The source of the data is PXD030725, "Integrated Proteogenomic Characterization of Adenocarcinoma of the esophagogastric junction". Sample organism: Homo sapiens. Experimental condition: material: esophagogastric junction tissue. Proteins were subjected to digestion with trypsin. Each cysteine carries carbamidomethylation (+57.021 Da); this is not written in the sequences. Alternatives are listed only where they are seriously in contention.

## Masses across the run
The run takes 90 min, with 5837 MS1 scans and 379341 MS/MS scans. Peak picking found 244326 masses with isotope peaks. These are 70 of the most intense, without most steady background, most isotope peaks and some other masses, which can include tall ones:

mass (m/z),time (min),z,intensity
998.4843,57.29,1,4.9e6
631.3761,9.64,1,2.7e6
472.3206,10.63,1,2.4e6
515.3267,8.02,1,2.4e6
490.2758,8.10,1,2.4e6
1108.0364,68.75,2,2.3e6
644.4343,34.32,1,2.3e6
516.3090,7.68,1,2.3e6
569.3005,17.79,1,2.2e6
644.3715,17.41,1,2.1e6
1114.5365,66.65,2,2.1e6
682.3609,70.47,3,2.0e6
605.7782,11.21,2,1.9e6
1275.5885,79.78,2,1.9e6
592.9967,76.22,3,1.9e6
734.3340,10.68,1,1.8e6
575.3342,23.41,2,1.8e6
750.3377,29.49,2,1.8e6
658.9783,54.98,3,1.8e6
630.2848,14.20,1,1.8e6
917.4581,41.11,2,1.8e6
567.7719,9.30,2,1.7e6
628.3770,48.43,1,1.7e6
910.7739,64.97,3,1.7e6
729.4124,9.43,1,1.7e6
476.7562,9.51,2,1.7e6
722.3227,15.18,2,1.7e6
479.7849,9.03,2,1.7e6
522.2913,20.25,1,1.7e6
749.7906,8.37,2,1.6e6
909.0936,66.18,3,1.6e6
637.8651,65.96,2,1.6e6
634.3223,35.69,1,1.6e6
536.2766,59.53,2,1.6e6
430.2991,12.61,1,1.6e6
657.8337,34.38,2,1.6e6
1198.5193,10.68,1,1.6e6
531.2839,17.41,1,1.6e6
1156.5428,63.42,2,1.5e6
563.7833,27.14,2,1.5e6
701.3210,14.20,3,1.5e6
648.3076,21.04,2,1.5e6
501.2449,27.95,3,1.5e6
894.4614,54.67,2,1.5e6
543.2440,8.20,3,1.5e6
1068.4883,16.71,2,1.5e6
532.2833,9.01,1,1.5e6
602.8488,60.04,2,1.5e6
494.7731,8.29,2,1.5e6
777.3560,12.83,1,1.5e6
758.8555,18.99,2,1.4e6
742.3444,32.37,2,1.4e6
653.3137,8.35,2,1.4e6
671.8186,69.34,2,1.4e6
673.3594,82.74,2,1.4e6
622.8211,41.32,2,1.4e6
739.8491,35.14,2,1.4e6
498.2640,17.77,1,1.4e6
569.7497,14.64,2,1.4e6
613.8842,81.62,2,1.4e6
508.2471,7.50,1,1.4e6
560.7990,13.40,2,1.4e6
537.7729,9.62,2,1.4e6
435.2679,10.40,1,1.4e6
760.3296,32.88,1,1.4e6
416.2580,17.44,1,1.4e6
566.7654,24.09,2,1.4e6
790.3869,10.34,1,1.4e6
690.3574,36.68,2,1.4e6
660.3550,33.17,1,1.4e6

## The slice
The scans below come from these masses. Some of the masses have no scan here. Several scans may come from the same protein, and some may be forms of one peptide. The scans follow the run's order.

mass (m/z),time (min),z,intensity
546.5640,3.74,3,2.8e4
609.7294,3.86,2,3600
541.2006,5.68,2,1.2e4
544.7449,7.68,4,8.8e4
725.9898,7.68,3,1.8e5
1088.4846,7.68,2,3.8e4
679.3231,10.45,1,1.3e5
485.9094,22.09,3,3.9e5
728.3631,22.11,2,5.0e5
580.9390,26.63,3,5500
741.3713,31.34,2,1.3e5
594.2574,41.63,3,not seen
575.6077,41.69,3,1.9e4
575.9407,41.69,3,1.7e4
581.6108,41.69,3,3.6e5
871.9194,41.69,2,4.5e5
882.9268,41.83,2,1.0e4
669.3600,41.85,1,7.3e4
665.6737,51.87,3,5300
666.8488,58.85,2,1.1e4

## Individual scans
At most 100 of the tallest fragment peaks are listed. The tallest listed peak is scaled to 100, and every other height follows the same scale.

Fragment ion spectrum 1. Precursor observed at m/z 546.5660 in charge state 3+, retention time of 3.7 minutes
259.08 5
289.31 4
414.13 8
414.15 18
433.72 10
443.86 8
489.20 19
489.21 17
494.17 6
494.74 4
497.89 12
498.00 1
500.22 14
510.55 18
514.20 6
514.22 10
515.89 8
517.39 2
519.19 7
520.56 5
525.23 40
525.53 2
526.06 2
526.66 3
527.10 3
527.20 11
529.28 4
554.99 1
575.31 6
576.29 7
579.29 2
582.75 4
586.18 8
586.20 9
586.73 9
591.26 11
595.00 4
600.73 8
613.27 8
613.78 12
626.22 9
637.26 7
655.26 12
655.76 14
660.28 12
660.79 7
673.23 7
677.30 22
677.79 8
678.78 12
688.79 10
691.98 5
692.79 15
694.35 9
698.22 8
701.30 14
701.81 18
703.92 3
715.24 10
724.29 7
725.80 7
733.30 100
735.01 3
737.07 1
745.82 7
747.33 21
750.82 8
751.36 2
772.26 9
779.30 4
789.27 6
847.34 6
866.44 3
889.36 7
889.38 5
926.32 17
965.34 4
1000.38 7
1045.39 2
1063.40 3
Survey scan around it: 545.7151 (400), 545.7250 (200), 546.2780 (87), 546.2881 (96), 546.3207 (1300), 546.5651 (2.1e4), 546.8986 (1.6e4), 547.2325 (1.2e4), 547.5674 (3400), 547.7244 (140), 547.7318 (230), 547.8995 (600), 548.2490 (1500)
Top candidate: M[Oxidation]HEGDEGPGHHHKPG 99%
From: Protein S100-A9 (S100A9, P06702)
Ions assigned:
414.15  b3
433.72  y8^2+
525.23  parent-CH4SO^3+
575.31  y5
586.20  b5
600.73  b11^2+
677.30  y13^2+
694.35  int(PGHHHK)
715.24  b6
724.29  b13-H2O^2+
733.30  b13^2+
745.82  y14^2+
772.26  b7
866.44  y8
926.32  b9
1045.39  b10-H2O
1063.40  b10

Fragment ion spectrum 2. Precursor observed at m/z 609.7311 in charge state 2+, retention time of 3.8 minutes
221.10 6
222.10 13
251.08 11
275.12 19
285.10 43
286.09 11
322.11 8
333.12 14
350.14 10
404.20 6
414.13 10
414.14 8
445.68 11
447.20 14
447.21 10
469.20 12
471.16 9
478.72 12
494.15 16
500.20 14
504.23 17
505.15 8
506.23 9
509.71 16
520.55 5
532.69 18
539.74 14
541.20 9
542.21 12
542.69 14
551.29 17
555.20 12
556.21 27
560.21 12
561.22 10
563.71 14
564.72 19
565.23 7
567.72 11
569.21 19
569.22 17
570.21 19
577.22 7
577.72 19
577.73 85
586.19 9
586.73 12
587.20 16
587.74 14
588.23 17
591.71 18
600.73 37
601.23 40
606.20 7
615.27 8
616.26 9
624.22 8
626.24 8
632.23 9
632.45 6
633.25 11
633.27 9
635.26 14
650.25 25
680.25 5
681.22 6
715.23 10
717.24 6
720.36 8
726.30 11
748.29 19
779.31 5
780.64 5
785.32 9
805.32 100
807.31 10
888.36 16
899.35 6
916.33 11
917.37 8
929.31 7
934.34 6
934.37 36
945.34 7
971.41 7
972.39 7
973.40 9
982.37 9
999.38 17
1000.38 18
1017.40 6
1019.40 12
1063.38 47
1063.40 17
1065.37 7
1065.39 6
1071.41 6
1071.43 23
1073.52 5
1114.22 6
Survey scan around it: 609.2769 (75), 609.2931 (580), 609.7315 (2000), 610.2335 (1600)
Compared with scan 1, this peptide measures about 419.23 Da lighter. Shared peaks include scan 1's b3, b5, b6 and b10. Shifted by that mass: that scan's y8 to 447.21 (y4 here).
Top candidate: M[Oxidation]HEGDEGPGHH 99%
From: Protein S100-A9 (S100A9, P06702)
Ions assigned:
221.10  b2-CH4SO
285.10  b2
350.14  b3-CH4SO
414.14  b3
447.21  y4
471.16  b4
504.23  y5
577.73  parent-CH4SO^2+
586.19  b5
600.73  parent-H2O^2+
601.23  parent-NH3^2+
615.27  y6-H2O
633.27  y6
715.23  b6
748.29  y7
805.32  y8
934.37  y9
999.38  b10-CH4SO
1000.38  b10-CH4SO isotope
1063.38  b10
1071.43  y10

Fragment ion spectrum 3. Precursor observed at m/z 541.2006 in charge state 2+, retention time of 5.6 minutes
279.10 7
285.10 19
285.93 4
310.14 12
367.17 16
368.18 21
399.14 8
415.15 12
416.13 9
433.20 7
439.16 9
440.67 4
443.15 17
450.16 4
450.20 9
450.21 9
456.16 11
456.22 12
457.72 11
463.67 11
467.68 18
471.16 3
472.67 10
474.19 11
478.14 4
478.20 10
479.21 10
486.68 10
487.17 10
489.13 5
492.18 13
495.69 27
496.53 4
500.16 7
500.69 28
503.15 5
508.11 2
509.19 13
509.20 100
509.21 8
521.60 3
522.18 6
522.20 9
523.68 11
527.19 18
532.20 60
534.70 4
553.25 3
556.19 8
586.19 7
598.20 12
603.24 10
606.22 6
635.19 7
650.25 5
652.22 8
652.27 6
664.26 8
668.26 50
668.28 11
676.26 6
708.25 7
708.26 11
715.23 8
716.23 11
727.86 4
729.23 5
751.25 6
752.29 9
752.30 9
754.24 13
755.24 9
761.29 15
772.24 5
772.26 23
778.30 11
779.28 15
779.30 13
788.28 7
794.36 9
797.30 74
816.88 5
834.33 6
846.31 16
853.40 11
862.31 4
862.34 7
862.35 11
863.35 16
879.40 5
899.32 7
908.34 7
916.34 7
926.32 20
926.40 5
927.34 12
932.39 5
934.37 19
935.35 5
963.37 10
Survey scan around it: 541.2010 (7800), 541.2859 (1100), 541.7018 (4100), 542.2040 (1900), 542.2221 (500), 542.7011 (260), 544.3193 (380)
Compared with scan 2, the neutral mass is about 137.06 Da lighter. The peaks in common include scan 2's b2, b4, b5 and b6. Moved by the same mass: scan 2's b10 to 926.32 (b9 here), y5 to 367.17 (y4 here), y8 to 668.26 (y7 here), y9 to 797.30 (y8 here), y10 to 934.37 (y9 here).
Top candidate: M[Oxidation]HEGDEGPGH 99%
From: Protein S100-A9 (S100A9, P06702)
Ions assigned:
285.10  b2
367.17  y4
399.14  int(DEGP)
463.67  b9^2+
467.68  y9^2+
471.16  b4
478.20  y5-H2O
509.20  parent-CH4SO^2+
532.20  parent-H2O^2+
586.19  b5
650.25  y7-H2O
668.26  y7
715.23  b6
754.24  b7-H2O
772.26  b7
779.30  y8-H2O
797.30  y8
908.34  b9-H2O
916.34  y9-H2O
926.32  b9
934.37  y9

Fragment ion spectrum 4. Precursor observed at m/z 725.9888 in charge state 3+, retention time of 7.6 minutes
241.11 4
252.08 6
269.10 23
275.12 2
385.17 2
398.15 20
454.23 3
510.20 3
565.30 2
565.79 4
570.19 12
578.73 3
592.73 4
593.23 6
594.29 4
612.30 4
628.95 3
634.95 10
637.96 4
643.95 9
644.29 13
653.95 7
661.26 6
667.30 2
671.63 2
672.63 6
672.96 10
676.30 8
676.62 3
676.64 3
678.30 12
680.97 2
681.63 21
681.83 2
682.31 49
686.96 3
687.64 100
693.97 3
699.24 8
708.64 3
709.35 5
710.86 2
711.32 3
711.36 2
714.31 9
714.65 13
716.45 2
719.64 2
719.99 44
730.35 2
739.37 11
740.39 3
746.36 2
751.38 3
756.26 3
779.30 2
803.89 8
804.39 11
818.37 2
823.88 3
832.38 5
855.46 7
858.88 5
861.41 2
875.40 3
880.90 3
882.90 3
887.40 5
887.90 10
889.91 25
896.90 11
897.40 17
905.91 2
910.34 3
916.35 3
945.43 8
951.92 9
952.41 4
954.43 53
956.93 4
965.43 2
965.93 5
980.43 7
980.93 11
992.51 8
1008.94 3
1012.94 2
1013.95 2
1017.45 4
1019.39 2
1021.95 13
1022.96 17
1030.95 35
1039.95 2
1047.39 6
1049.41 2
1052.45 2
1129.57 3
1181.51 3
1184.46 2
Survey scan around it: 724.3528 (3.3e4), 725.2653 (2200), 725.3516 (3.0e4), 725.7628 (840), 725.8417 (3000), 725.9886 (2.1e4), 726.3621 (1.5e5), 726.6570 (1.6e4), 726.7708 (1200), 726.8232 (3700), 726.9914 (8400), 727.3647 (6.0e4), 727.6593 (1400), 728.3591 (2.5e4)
Top candidate: MHEGDEGPGHHHKPGLGEGTP 99%
From: Protein S100-A9 (S100A9, P06702)
Ions assigned:
241.11  a2
269.10  b2
275.12  int(HH)
385.17  y4-H2O
398.15  b3
454.23  int(PGLGE)
565.30  y11^2+
570.19  b5
592.73  b11^2+
593.23  b11^2+ isotope
612.30  y7-H2O
661.26  b12^2+
682.31  y20^3+
699.24  b6
709.35  y8-H2O
710.86  y14^2+
711.36  y14^2+ isotope
719.99  parent-H2O^3+
739.37  y15^2+
756.26  b7
803.89  y16^2+
804.39  y16^2+ isotope
855.46  y9
858.88  b16^2+
861.41  y17^2+
880.90  y18-H2O^2+
887.40  b17^2+
889.91  y18^2+
910.34  b9
945.43  y19-H2O^2+
951.92  b18^2+
954.43  y19^2+
980.43  b19^2+
980.93  b19^2+ isotope
992.51  y10
1013.95  y20-H2O^2+
1021.95  b20-H2O^2+
1022.96  y20^2+
1030.95  b20^2+
1047.39  b10
1129.57  y11
1184.46  b11

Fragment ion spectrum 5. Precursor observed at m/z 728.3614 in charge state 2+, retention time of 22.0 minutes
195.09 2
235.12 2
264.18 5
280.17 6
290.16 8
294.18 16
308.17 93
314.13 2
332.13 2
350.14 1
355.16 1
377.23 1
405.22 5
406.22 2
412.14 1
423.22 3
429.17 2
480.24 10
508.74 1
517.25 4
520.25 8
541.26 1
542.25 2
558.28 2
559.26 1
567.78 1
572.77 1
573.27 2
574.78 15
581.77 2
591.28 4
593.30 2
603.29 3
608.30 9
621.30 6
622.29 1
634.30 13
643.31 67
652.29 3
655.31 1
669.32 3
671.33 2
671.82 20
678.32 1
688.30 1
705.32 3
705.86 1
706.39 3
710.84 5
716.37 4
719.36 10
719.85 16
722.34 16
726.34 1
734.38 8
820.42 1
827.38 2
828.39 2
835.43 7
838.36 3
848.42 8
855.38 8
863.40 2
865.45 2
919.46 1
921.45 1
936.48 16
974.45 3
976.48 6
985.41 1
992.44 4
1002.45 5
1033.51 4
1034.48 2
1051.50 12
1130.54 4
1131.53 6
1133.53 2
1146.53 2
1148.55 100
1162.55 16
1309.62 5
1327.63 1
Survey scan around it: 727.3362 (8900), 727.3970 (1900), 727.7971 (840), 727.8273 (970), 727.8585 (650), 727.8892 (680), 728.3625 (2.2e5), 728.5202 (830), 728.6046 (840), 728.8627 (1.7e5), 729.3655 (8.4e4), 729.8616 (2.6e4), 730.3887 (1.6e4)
Top candidate: LGHPDTLNQGEFK 99%
From: Protein S100-A9 (S100A9, P06702)
Ions assigned:
195.09  int(GH)
235.12  int(HP)
280.17  a3
290.16  b3-H2O
294.18  y2
308.17  b3
314.13  int(PDT)
377.23  a4
405.22  b4
423.22  y3
429.17  int(NQGE)
480.24  y4
508.74  b10-NH3^2+
517.25  b10^2+
520.25  b5
541.26  int(PDTLN)
572.77  b11-H2O^2+
573.27  b11-NH3^2+
574.78  y10^2+
581.77  b11^2+
591.28  y5-NH3
603.29  b6-H2O
608.30  y5
621.30  b6
634.30  y11-H2O^2+
643.31  y11^2+
655.31  b12^2+
669.32  int(PDTLNQ)
671.82  y12^2+
705.32  y6-NH3
706.39  a7
716.37  b7-H2O
719.36  parent-H2O^2+
719.85  parent-NH3^2+
722.34  y6
734.38  b7
820.42  a8
835.43  y7
848.42  b8
919.46  y8-NH3
936.48  y8
976.48  b9
1033.51  b10
1034.48  y9-NH3
1051.50  y9
1130.54  y10-H2O
1131.53  y10-NH3
1148.55  y10
1162.55  b11
1309.62  b12

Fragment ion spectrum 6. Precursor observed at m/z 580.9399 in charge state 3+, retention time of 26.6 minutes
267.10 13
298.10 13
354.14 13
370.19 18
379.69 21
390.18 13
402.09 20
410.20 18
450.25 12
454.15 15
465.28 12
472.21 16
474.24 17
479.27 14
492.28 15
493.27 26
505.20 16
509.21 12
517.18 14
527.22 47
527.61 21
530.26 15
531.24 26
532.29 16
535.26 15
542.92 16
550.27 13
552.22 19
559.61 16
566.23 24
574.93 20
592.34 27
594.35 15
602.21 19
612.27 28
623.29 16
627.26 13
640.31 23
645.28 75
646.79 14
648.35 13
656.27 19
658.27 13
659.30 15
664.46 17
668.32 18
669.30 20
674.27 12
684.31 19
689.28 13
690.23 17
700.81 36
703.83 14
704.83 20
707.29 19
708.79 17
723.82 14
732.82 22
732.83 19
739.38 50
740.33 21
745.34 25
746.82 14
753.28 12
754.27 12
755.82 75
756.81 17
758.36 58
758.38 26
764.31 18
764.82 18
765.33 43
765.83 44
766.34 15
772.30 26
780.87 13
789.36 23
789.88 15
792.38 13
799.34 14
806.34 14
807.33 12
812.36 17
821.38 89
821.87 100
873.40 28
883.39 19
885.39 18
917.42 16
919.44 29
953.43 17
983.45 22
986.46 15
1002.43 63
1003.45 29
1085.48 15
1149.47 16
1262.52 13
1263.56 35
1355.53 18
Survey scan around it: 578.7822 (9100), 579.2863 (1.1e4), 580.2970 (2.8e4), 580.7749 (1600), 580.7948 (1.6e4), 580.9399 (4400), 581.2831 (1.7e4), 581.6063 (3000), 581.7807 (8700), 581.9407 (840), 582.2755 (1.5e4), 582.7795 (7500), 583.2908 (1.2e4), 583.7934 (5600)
Top candidate: VIEHIM[Oxidation]EDLDT[Dehydrated]NADK 45% / VIEHIM[Oxidation]EDLDTNAD[Dehydrated]K 35% / VIEHIM[Oxidation]EDLD[Dehydrated]TNADK 5%
Localization is not certain.
From: Protein S100-A9 (S100A9, P06702)
Ions assigned (first sequence):
370.19  b6^2+
379.69  y7^2+
479.27  b4
493.27  int(IEHI)
530.26  y5
559.61  parent-CH4SO^3+
566.23  y10-H2O^2+
592.34  b5
627.26  y6-H2O
645.28  y6
704.83  b12^2+
732.83  y13-CH4SO^2+
739.38  b6
755.82  y13-H2O^2+
758.36  y7
764.82  y13^2+
789.36  b14-NH3^2+
812.36  y14-H2O^2+
821.38  y14^2+
873.40  y8
919.44  b8-CH4SO
983.45  b8
1002.43  y9
1149.47  y10

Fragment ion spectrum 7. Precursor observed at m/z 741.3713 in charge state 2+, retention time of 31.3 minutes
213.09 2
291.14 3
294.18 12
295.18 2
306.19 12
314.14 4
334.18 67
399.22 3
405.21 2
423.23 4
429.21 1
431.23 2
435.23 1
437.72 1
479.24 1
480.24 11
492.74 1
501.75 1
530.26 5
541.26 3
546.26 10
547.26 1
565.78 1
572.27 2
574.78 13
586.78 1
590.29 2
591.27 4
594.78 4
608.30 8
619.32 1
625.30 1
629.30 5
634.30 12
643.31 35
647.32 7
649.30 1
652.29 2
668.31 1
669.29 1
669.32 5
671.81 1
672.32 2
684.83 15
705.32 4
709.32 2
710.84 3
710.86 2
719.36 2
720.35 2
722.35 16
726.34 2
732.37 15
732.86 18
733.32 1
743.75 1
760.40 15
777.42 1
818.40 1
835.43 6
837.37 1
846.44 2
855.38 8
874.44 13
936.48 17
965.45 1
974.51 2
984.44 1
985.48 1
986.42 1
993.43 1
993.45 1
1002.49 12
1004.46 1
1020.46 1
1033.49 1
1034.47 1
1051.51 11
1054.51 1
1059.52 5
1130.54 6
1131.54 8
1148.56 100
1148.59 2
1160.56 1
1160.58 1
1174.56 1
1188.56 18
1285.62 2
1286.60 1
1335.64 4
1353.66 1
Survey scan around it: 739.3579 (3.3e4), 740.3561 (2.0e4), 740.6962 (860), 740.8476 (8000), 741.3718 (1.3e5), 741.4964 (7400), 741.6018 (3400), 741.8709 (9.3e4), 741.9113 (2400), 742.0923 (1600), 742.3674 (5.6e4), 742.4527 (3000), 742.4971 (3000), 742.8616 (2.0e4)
Against scan 5, the neutral mass is about 26.02 Da heavier. Shared peaks include that scan's y6, y7, y8, y9, y10, y10^2+, y11^2+ and y12^2+. Moved by the same mass: that scan's b3 to 334.18, b4 to 431.23, b5 to 546.26, b6 to 647.32, b7 to 760.40.
Top candidate: [Delta:H(2)C(2)]-LGHPDTLNQGEFK 80%
From: Protein S100-A9 (S100A9, P06702), if the peptide is right
Ions assigned:
213.09  int(PD)
294.18  y2
306.19  a3
314.14  int(PDT)
334.18  b3
405.21  y3-H2O
423.23  y3
429.21  b8-NH3^2+
431.23  b4
437.72  b8^2+
480.24  y4
492.74  b9-H2O^2+
501.75  b9^2+
530.26  b10^2+
541.26  int(PDTLN)
546.26  b5
565.78  y10-H2O^2+
574.78  y10^2+
590.29  y5-H2O
591.27  y5-NH3
594.78  b11^2+
608.30  y5
619.32  a6
629.30  b6-H2O
634.30  y11-H2O^2+
643.31  y11^2+
647.32  b6
668.31  b12^2+
669.32  int(PDTLNQ)
671.81  y12^2+
705.32  y6-NH3
722.35  y6
732.37  parent-H2O^2+
732.86  parent-NH3^2+
760.40  b7
818.40  y7-NH3
835.43  y7
846.44  a8
874.44  b8
936.48  y8
974.51  a9
985.48  b9-NH3
1002.49  b9
1033.49  y9-H2O
1034.47  y9-NH3
1051.51  y9
1059.52  b10
1130.54  y10-H2O
1131.54  y10-NH3
1148.56  y10
1160.56  a11
1188.56  b11
1285.62  y11
1335.64  b12

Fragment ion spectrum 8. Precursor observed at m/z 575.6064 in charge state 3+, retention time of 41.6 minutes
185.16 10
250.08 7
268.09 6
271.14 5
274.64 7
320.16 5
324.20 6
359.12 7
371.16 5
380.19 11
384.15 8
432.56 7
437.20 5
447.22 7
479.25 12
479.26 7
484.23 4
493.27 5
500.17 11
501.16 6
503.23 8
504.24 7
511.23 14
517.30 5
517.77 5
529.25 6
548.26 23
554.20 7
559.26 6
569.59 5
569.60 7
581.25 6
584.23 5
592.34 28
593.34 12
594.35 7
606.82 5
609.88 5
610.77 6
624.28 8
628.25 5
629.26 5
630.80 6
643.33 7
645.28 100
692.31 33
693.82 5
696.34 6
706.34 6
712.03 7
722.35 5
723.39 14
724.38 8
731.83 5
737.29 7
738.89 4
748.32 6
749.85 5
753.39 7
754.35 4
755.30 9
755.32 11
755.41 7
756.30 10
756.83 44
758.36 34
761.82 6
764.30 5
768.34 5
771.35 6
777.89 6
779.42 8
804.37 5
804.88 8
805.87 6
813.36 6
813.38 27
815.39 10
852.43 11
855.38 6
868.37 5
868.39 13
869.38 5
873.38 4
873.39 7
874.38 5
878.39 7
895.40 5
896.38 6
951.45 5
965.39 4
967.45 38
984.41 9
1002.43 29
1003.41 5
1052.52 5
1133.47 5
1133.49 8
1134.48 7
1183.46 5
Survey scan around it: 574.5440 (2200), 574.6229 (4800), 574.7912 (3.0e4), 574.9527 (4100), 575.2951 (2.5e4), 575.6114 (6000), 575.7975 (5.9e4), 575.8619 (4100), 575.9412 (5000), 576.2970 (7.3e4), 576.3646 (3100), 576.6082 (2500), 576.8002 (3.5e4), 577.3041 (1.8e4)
Top candidate: VIEHIMEDLD[Dehydrated]TNADK 90%
From: Protein S100-A9 (S100A9, P06702)
Ions assigned:
185.16  a2
274.64  y5^2+
380.19  int(IEH)
437.20  y8^2+
447.22  y4
479.26  b4
484.23  b8^2+
493.27  int(IEHI)
511.23  int(EHIM)
548.26  y5
569.60  parent-H2O^3+
592.34  b5
628.25  y6-NH3
630.80  b11-H2O^2+
645.28  y6
692.31  y12^2+
748.32  y13-NH3^2+
756.83  y13^2+
758.36  y7
804.37  y14-H2O^2+
804.88  y14-H2O^2+ isotope
813.38  y14^2+
852.43  b7
855.38  y8-H2O
873.39  y8
967.45  b8
1002.43  y9
1133.47  y10
1134.48  y10 isotope

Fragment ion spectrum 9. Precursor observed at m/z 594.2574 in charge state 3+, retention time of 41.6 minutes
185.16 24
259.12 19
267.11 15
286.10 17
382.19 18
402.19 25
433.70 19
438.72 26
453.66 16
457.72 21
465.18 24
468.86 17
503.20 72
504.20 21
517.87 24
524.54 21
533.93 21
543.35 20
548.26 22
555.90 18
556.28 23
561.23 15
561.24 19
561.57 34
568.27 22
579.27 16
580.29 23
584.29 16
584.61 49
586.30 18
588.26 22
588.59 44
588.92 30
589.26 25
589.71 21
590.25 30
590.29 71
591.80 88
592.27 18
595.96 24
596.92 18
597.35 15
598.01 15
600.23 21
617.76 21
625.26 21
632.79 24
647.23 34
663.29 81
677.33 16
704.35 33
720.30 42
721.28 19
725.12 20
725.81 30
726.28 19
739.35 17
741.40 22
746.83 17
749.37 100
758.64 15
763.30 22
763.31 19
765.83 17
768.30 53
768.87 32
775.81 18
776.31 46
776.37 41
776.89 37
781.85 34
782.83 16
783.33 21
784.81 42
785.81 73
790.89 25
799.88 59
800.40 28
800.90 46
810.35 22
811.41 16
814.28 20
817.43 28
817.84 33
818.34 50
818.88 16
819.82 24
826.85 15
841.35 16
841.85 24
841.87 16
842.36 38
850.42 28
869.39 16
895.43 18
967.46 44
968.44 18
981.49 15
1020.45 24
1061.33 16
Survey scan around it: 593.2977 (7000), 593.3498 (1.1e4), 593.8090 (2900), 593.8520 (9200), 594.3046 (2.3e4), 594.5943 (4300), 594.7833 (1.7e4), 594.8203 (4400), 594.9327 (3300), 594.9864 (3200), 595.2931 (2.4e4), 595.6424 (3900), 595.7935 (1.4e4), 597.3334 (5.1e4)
Against scan 8, this peptide measures about 55.95 Da heavier. Shared peaks include scan 8's y5. Shifted by that mass, divided by the ion's charge: scan 8's y8^2+ to 465.18, y12^2+ to 720.30, y13^2+ to 784.81, y14^2+ to 841.35.
Top candidate: VIEHIMEDLDTNADK + a calcium ion in place of two protons (+37.947 Da) (site open) 90%
From: Protein S100-A9 (S100A9, P06702)
Ions assigned:
185.16  a2
465.18  y8^2+
503.20  b8^2+
548.26  y5
588.26  parent-H2O^3+
588.59  parent-NH3^3+
663.29  y6
720.30  y12^2+
775.81  y13-H2O^2+
776.31  y13-NH3^2+
776.37  y7
784.81  y13^2+
817.84  b14^2+
818.34  b14^2+ isotope
841.35  y14^2+
841.85  y14^2+ isotope

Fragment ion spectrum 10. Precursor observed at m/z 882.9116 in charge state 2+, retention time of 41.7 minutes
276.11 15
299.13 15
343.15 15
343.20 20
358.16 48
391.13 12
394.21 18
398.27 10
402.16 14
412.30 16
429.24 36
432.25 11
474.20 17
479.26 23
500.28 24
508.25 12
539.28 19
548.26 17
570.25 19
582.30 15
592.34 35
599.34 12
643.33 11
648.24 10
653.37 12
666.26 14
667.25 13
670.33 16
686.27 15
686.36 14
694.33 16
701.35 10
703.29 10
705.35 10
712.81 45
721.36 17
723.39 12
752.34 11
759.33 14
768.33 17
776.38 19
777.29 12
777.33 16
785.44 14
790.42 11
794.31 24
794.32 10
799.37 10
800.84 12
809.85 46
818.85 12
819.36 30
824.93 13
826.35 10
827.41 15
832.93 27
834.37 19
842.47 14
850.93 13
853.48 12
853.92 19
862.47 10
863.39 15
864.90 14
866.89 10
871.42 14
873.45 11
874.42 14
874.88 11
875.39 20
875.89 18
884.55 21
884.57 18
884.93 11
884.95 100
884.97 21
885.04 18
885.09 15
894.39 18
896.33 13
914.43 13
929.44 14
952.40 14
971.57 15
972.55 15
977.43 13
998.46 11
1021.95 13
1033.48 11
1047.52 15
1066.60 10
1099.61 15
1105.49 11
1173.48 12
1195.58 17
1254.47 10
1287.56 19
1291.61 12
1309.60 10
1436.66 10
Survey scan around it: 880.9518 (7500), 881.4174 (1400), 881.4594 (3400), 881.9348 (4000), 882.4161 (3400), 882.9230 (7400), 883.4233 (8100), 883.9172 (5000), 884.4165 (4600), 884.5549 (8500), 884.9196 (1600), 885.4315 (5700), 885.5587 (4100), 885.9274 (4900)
Top candidate: VIEHIMEDLDTNADK with a sodium ion in place of a proton (+21.982 Da) (unlocalised) 40%
From: Protein S100-A9 (S100A9, P06702), if the peptide is right
Ions assigned:
479.26  b4
548.26  y5
592.34  b5
723.39  b6
752.34  b13^2+
768.33  y13-NH3^2+
776.38  y7
800.84  b14-H2O^2+
809.85  b14^2+
874.42  b7
1173.48  y10

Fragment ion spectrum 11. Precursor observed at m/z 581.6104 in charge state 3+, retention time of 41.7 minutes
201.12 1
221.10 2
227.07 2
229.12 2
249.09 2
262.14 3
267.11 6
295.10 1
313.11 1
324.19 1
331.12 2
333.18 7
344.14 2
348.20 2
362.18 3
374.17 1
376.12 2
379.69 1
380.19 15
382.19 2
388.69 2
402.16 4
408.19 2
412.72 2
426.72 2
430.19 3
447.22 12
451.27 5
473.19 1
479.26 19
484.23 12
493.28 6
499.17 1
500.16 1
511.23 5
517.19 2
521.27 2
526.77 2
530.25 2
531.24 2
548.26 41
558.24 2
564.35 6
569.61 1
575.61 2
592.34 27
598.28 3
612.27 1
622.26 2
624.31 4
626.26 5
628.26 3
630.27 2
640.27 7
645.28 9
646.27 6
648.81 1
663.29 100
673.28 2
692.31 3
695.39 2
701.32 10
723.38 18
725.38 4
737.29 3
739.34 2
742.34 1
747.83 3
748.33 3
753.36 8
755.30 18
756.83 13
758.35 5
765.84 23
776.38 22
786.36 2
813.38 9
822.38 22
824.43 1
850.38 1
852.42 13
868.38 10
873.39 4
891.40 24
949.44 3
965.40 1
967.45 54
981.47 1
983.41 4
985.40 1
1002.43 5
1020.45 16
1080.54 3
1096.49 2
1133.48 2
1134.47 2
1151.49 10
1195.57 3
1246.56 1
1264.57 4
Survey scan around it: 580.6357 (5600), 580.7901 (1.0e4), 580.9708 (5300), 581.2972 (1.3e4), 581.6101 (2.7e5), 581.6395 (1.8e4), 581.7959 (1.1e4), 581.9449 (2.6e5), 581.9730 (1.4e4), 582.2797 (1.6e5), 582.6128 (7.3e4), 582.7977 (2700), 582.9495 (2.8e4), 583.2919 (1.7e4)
Relative to scan 8, the neutral mass is about 18.01 Da heavier. The peaks in common include scan 8's b4, b5, b7, b8, b8^2+, y4 and y5. Moved by the same mass: that scan's y6 to 663.29, y7 to 776.38, y8 to 891.40, y9 to 1020.45, y10 to 1151.49.
Top candidate: VIEHIMEDLDTNADK 99%
From: Protein S100-A9 (S100A9, P06702)
Ions assigned:
201.12  int(DL-CO)
229.12  int(DL)
262.14  y2
267.11  int(EH)
313.11  int(DTN-H2O)
324.19  b3-H2O
331.12  int(DTN)
333.18  y3
344.14  int(DLD)
362.18  int(IEH-H2O)
374.17  int(IME)
376.12  int(MED)
379.69  y7-H2O^2+
380.19  int(IEH)
382.19  int(HIM)
388.69  y7^2+
402.16  int(DTNA)
426.72  b7^2+
430.19  y4-NH3
447.22  y4
451.27  a4
473.19  int(EDLD)
479.26  b4
484.23  b8^2+
493.28  int(IEHI)
511.23  int(EHIM)
530.25  y5-H2O
531.24  y5-NH3
548.26  y5
564.35  a5
575.61  parent-H2O^3+
592.34  b5
598.28  b10^2+
645.28  y6-H2O
648.81  b11^2+
663.29  y6
692.31  y12-H2O^2+
695.39  a6
701.32  y12^2+
723.38  b6
756.83  y13-H2O^2+
765.84  y13^2+
776.38  y7
813.38  y14-H2O^2+
822.38  y14^2+
824.43  a7
852.42  b7
873.39  y8-H2O
891.40  y8
949.44  b8-H2O
967.45  b8
1002.43  y9-H2O
1020.45  y9
1080.54  b9
1133.48  y10-H2O
1151.49  y10
1195.57  b10
1246.56  y11-H2O
1264.57  y11

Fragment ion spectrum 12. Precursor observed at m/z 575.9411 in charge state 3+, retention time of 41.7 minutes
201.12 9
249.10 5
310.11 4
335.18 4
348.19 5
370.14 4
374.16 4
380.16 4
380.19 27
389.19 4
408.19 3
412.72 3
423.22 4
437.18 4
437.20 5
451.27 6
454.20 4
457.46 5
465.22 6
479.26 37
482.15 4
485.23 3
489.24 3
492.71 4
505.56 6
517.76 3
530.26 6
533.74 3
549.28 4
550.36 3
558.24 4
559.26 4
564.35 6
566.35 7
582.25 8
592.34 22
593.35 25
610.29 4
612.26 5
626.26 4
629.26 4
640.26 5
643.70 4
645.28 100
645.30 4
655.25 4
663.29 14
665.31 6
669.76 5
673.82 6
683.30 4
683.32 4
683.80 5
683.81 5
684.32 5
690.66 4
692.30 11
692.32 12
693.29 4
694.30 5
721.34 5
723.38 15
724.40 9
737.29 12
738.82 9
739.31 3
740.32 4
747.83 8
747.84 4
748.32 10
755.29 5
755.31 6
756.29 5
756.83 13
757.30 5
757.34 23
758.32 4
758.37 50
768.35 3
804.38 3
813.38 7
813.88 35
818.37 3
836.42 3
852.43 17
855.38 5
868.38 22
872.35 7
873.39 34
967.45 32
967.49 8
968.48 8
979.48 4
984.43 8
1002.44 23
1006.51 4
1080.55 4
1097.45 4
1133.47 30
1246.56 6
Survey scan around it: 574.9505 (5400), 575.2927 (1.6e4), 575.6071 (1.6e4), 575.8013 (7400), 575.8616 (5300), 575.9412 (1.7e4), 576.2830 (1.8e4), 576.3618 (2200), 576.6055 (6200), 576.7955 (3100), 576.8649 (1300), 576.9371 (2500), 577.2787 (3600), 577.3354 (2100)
Top candidate: none found

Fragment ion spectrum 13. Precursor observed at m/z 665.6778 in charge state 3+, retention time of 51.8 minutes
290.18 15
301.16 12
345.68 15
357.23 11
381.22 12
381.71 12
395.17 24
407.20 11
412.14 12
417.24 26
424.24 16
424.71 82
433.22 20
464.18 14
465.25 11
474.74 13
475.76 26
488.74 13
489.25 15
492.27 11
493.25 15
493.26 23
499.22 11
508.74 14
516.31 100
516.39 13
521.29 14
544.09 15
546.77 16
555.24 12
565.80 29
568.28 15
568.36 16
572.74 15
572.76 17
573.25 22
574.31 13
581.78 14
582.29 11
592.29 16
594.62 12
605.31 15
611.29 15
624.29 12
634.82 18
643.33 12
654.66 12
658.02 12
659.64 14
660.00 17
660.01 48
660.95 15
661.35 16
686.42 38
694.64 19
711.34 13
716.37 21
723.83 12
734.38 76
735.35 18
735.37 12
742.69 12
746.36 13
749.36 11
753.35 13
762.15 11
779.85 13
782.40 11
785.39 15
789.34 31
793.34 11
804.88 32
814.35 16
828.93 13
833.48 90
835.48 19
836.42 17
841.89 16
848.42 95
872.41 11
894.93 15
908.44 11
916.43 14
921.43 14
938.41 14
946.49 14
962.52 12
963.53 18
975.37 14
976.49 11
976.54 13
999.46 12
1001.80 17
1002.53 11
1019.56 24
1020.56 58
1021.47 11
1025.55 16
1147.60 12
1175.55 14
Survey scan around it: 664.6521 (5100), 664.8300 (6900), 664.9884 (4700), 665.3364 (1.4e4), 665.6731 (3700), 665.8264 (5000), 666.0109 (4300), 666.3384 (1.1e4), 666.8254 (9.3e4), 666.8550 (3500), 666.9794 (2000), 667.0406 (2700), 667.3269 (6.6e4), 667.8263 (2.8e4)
Relative to scan 5, the neutral mass is about 539.30 Da heavier. Recurring here: that scan's b7, b8, b9 and b11^2+. Moved by the same mass: scan 5's y2 to 833.48 (y6 here), y3 to 962.52 (y7 here), y4 to 1019.56 (y8 here), y5 to 1147.60 (y9 here).
Top candidate: LGHPDTLNQGEFK[Acetyl]ELVR 90%
From: Protein S100-A9 (S100A9, P06702)
Ions assigned:
417.24  y6^2+
424.71  b8^2+
488.74  b9^2+
489.25  b9^2+ isotope
508.74  b10-NH3^2+
516.31  y4
565.80  y9-NH3^2+
572.76  b11-H2O^2+
574.31  y9^2+
581.78  b11^2+
660.01  parent-NH3^3+
686.42  y5
716.37  b7-H2O
734.38  b7
804.88  b14^2+
833.48  y6
848.42  b8
962.52  y7
976.49  b9
1002.53  y8-NH3
1019.56  y8
1147.60  y9

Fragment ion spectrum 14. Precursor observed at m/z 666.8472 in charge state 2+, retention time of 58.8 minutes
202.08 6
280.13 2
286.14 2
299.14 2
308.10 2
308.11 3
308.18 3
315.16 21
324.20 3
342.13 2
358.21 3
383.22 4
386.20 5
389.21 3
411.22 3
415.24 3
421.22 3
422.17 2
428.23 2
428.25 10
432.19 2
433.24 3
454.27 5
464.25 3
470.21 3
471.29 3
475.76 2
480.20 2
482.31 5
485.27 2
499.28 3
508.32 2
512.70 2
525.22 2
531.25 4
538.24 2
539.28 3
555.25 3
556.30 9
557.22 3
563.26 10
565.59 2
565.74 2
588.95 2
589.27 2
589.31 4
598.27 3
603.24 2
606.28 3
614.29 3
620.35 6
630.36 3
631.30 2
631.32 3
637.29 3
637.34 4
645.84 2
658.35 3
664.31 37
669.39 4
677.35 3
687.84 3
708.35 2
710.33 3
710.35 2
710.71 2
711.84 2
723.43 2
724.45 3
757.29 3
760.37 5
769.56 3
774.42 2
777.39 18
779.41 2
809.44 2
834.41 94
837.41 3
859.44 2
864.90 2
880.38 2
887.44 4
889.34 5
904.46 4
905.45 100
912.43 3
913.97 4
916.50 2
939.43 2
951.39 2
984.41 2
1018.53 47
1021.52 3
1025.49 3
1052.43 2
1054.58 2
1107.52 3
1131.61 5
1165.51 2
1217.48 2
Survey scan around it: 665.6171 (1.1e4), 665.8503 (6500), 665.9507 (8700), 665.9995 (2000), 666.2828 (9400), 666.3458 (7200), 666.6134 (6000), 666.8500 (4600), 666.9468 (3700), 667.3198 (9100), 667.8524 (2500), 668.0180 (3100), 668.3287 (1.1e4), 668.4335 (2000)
Top candidate: GGSLLQHVGGDHR 80%
From: E3 ubiquitin-protein ligase RNFT2 (RNFT2, Q96EX2), if the peptide is right
Ions assigned:
202.08  b3
315.16  b4
428.25  b5
539.28  b6-NH3
556.30  b6
760.37  y7-NH3
774.42  b8-H2O
777.39  y7
887.44  y8-H2O
905.45  y8
1018.53  y9
1021.52  b11
1131.61  y10

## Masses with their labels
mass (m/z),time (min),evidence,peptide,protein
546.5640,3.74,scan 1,M[Oxidation]HEGDEGPGHHHKPG,S100A9
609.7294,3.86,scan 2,M[Oxidation]HEGDEGPGHH,S100A9
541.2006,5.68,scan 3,M[Oxidation]HEGDEGPGH,S100A9
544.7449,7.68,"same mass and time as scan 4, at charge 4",MHEGDEGPGHHHKPGLGEGTP,S100A9
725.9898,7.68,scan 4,MHEGDEGPGHHHKPGLGEGTP,S100A9
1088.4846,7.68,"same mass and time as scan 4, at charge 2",MHEGDEGPGHHHKPGLGEGTP,S100A9
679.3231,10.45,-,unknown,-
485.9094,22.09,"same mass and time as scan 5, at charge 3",LGHPDTLNQGEFK,S100A9
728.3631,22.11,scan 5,LGHPDTLNQGEFK,S100A9
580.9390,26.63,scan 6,VIEHIM[Oxidation]EDLDT[Dehydrated]NADK (site uncertain),S100A9
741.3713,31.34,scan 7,[Delta:H(2)C(2)]-LGHPDTLNQGEFK (uncertain),"S100A9, if the peptide is right"
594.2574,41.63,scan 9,"VIEHIMEDLDTNADK and a calcium ion in place of two protons (+37.947 Da), position not fixed by the fragments",S100A9
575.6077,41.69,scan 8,VIEHIMEDLD[Dehydrated]TNADK,S100A9
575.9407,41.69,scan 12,unknown,-
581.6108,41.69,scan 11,VIEHIMEDLDTNADK,S100A9
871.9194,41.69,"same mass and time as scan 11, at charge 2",VIEHIMEDLDTNADK,S100A9
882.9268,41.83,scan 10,VIEHIMEDLDTNADK + a sodium ion in place of a proton (+21.982 Da) (site open) (only a guess),"S100A9, if the peptide is right"
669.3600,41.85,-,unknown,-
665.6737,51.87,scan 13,LGHPDTLNQGEFK[Acetyl]ELVR,S100A9
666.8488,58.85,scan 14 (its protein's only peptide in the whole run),GGSLLQHVGGDHR (uncertain),"RNFT2, if the peptide is right (rests on one peptide)"

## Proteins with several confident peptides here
- Scans 1, 2, 3, 4, 5, 6, 8, 9, 11 and 13: 7 peptides of Protein S100-A9 (S100A9, P06702). These scans cover residues 26-42, 58-72 and 94-114 of its 114 residues. Scans 7 and 10 may belong here too.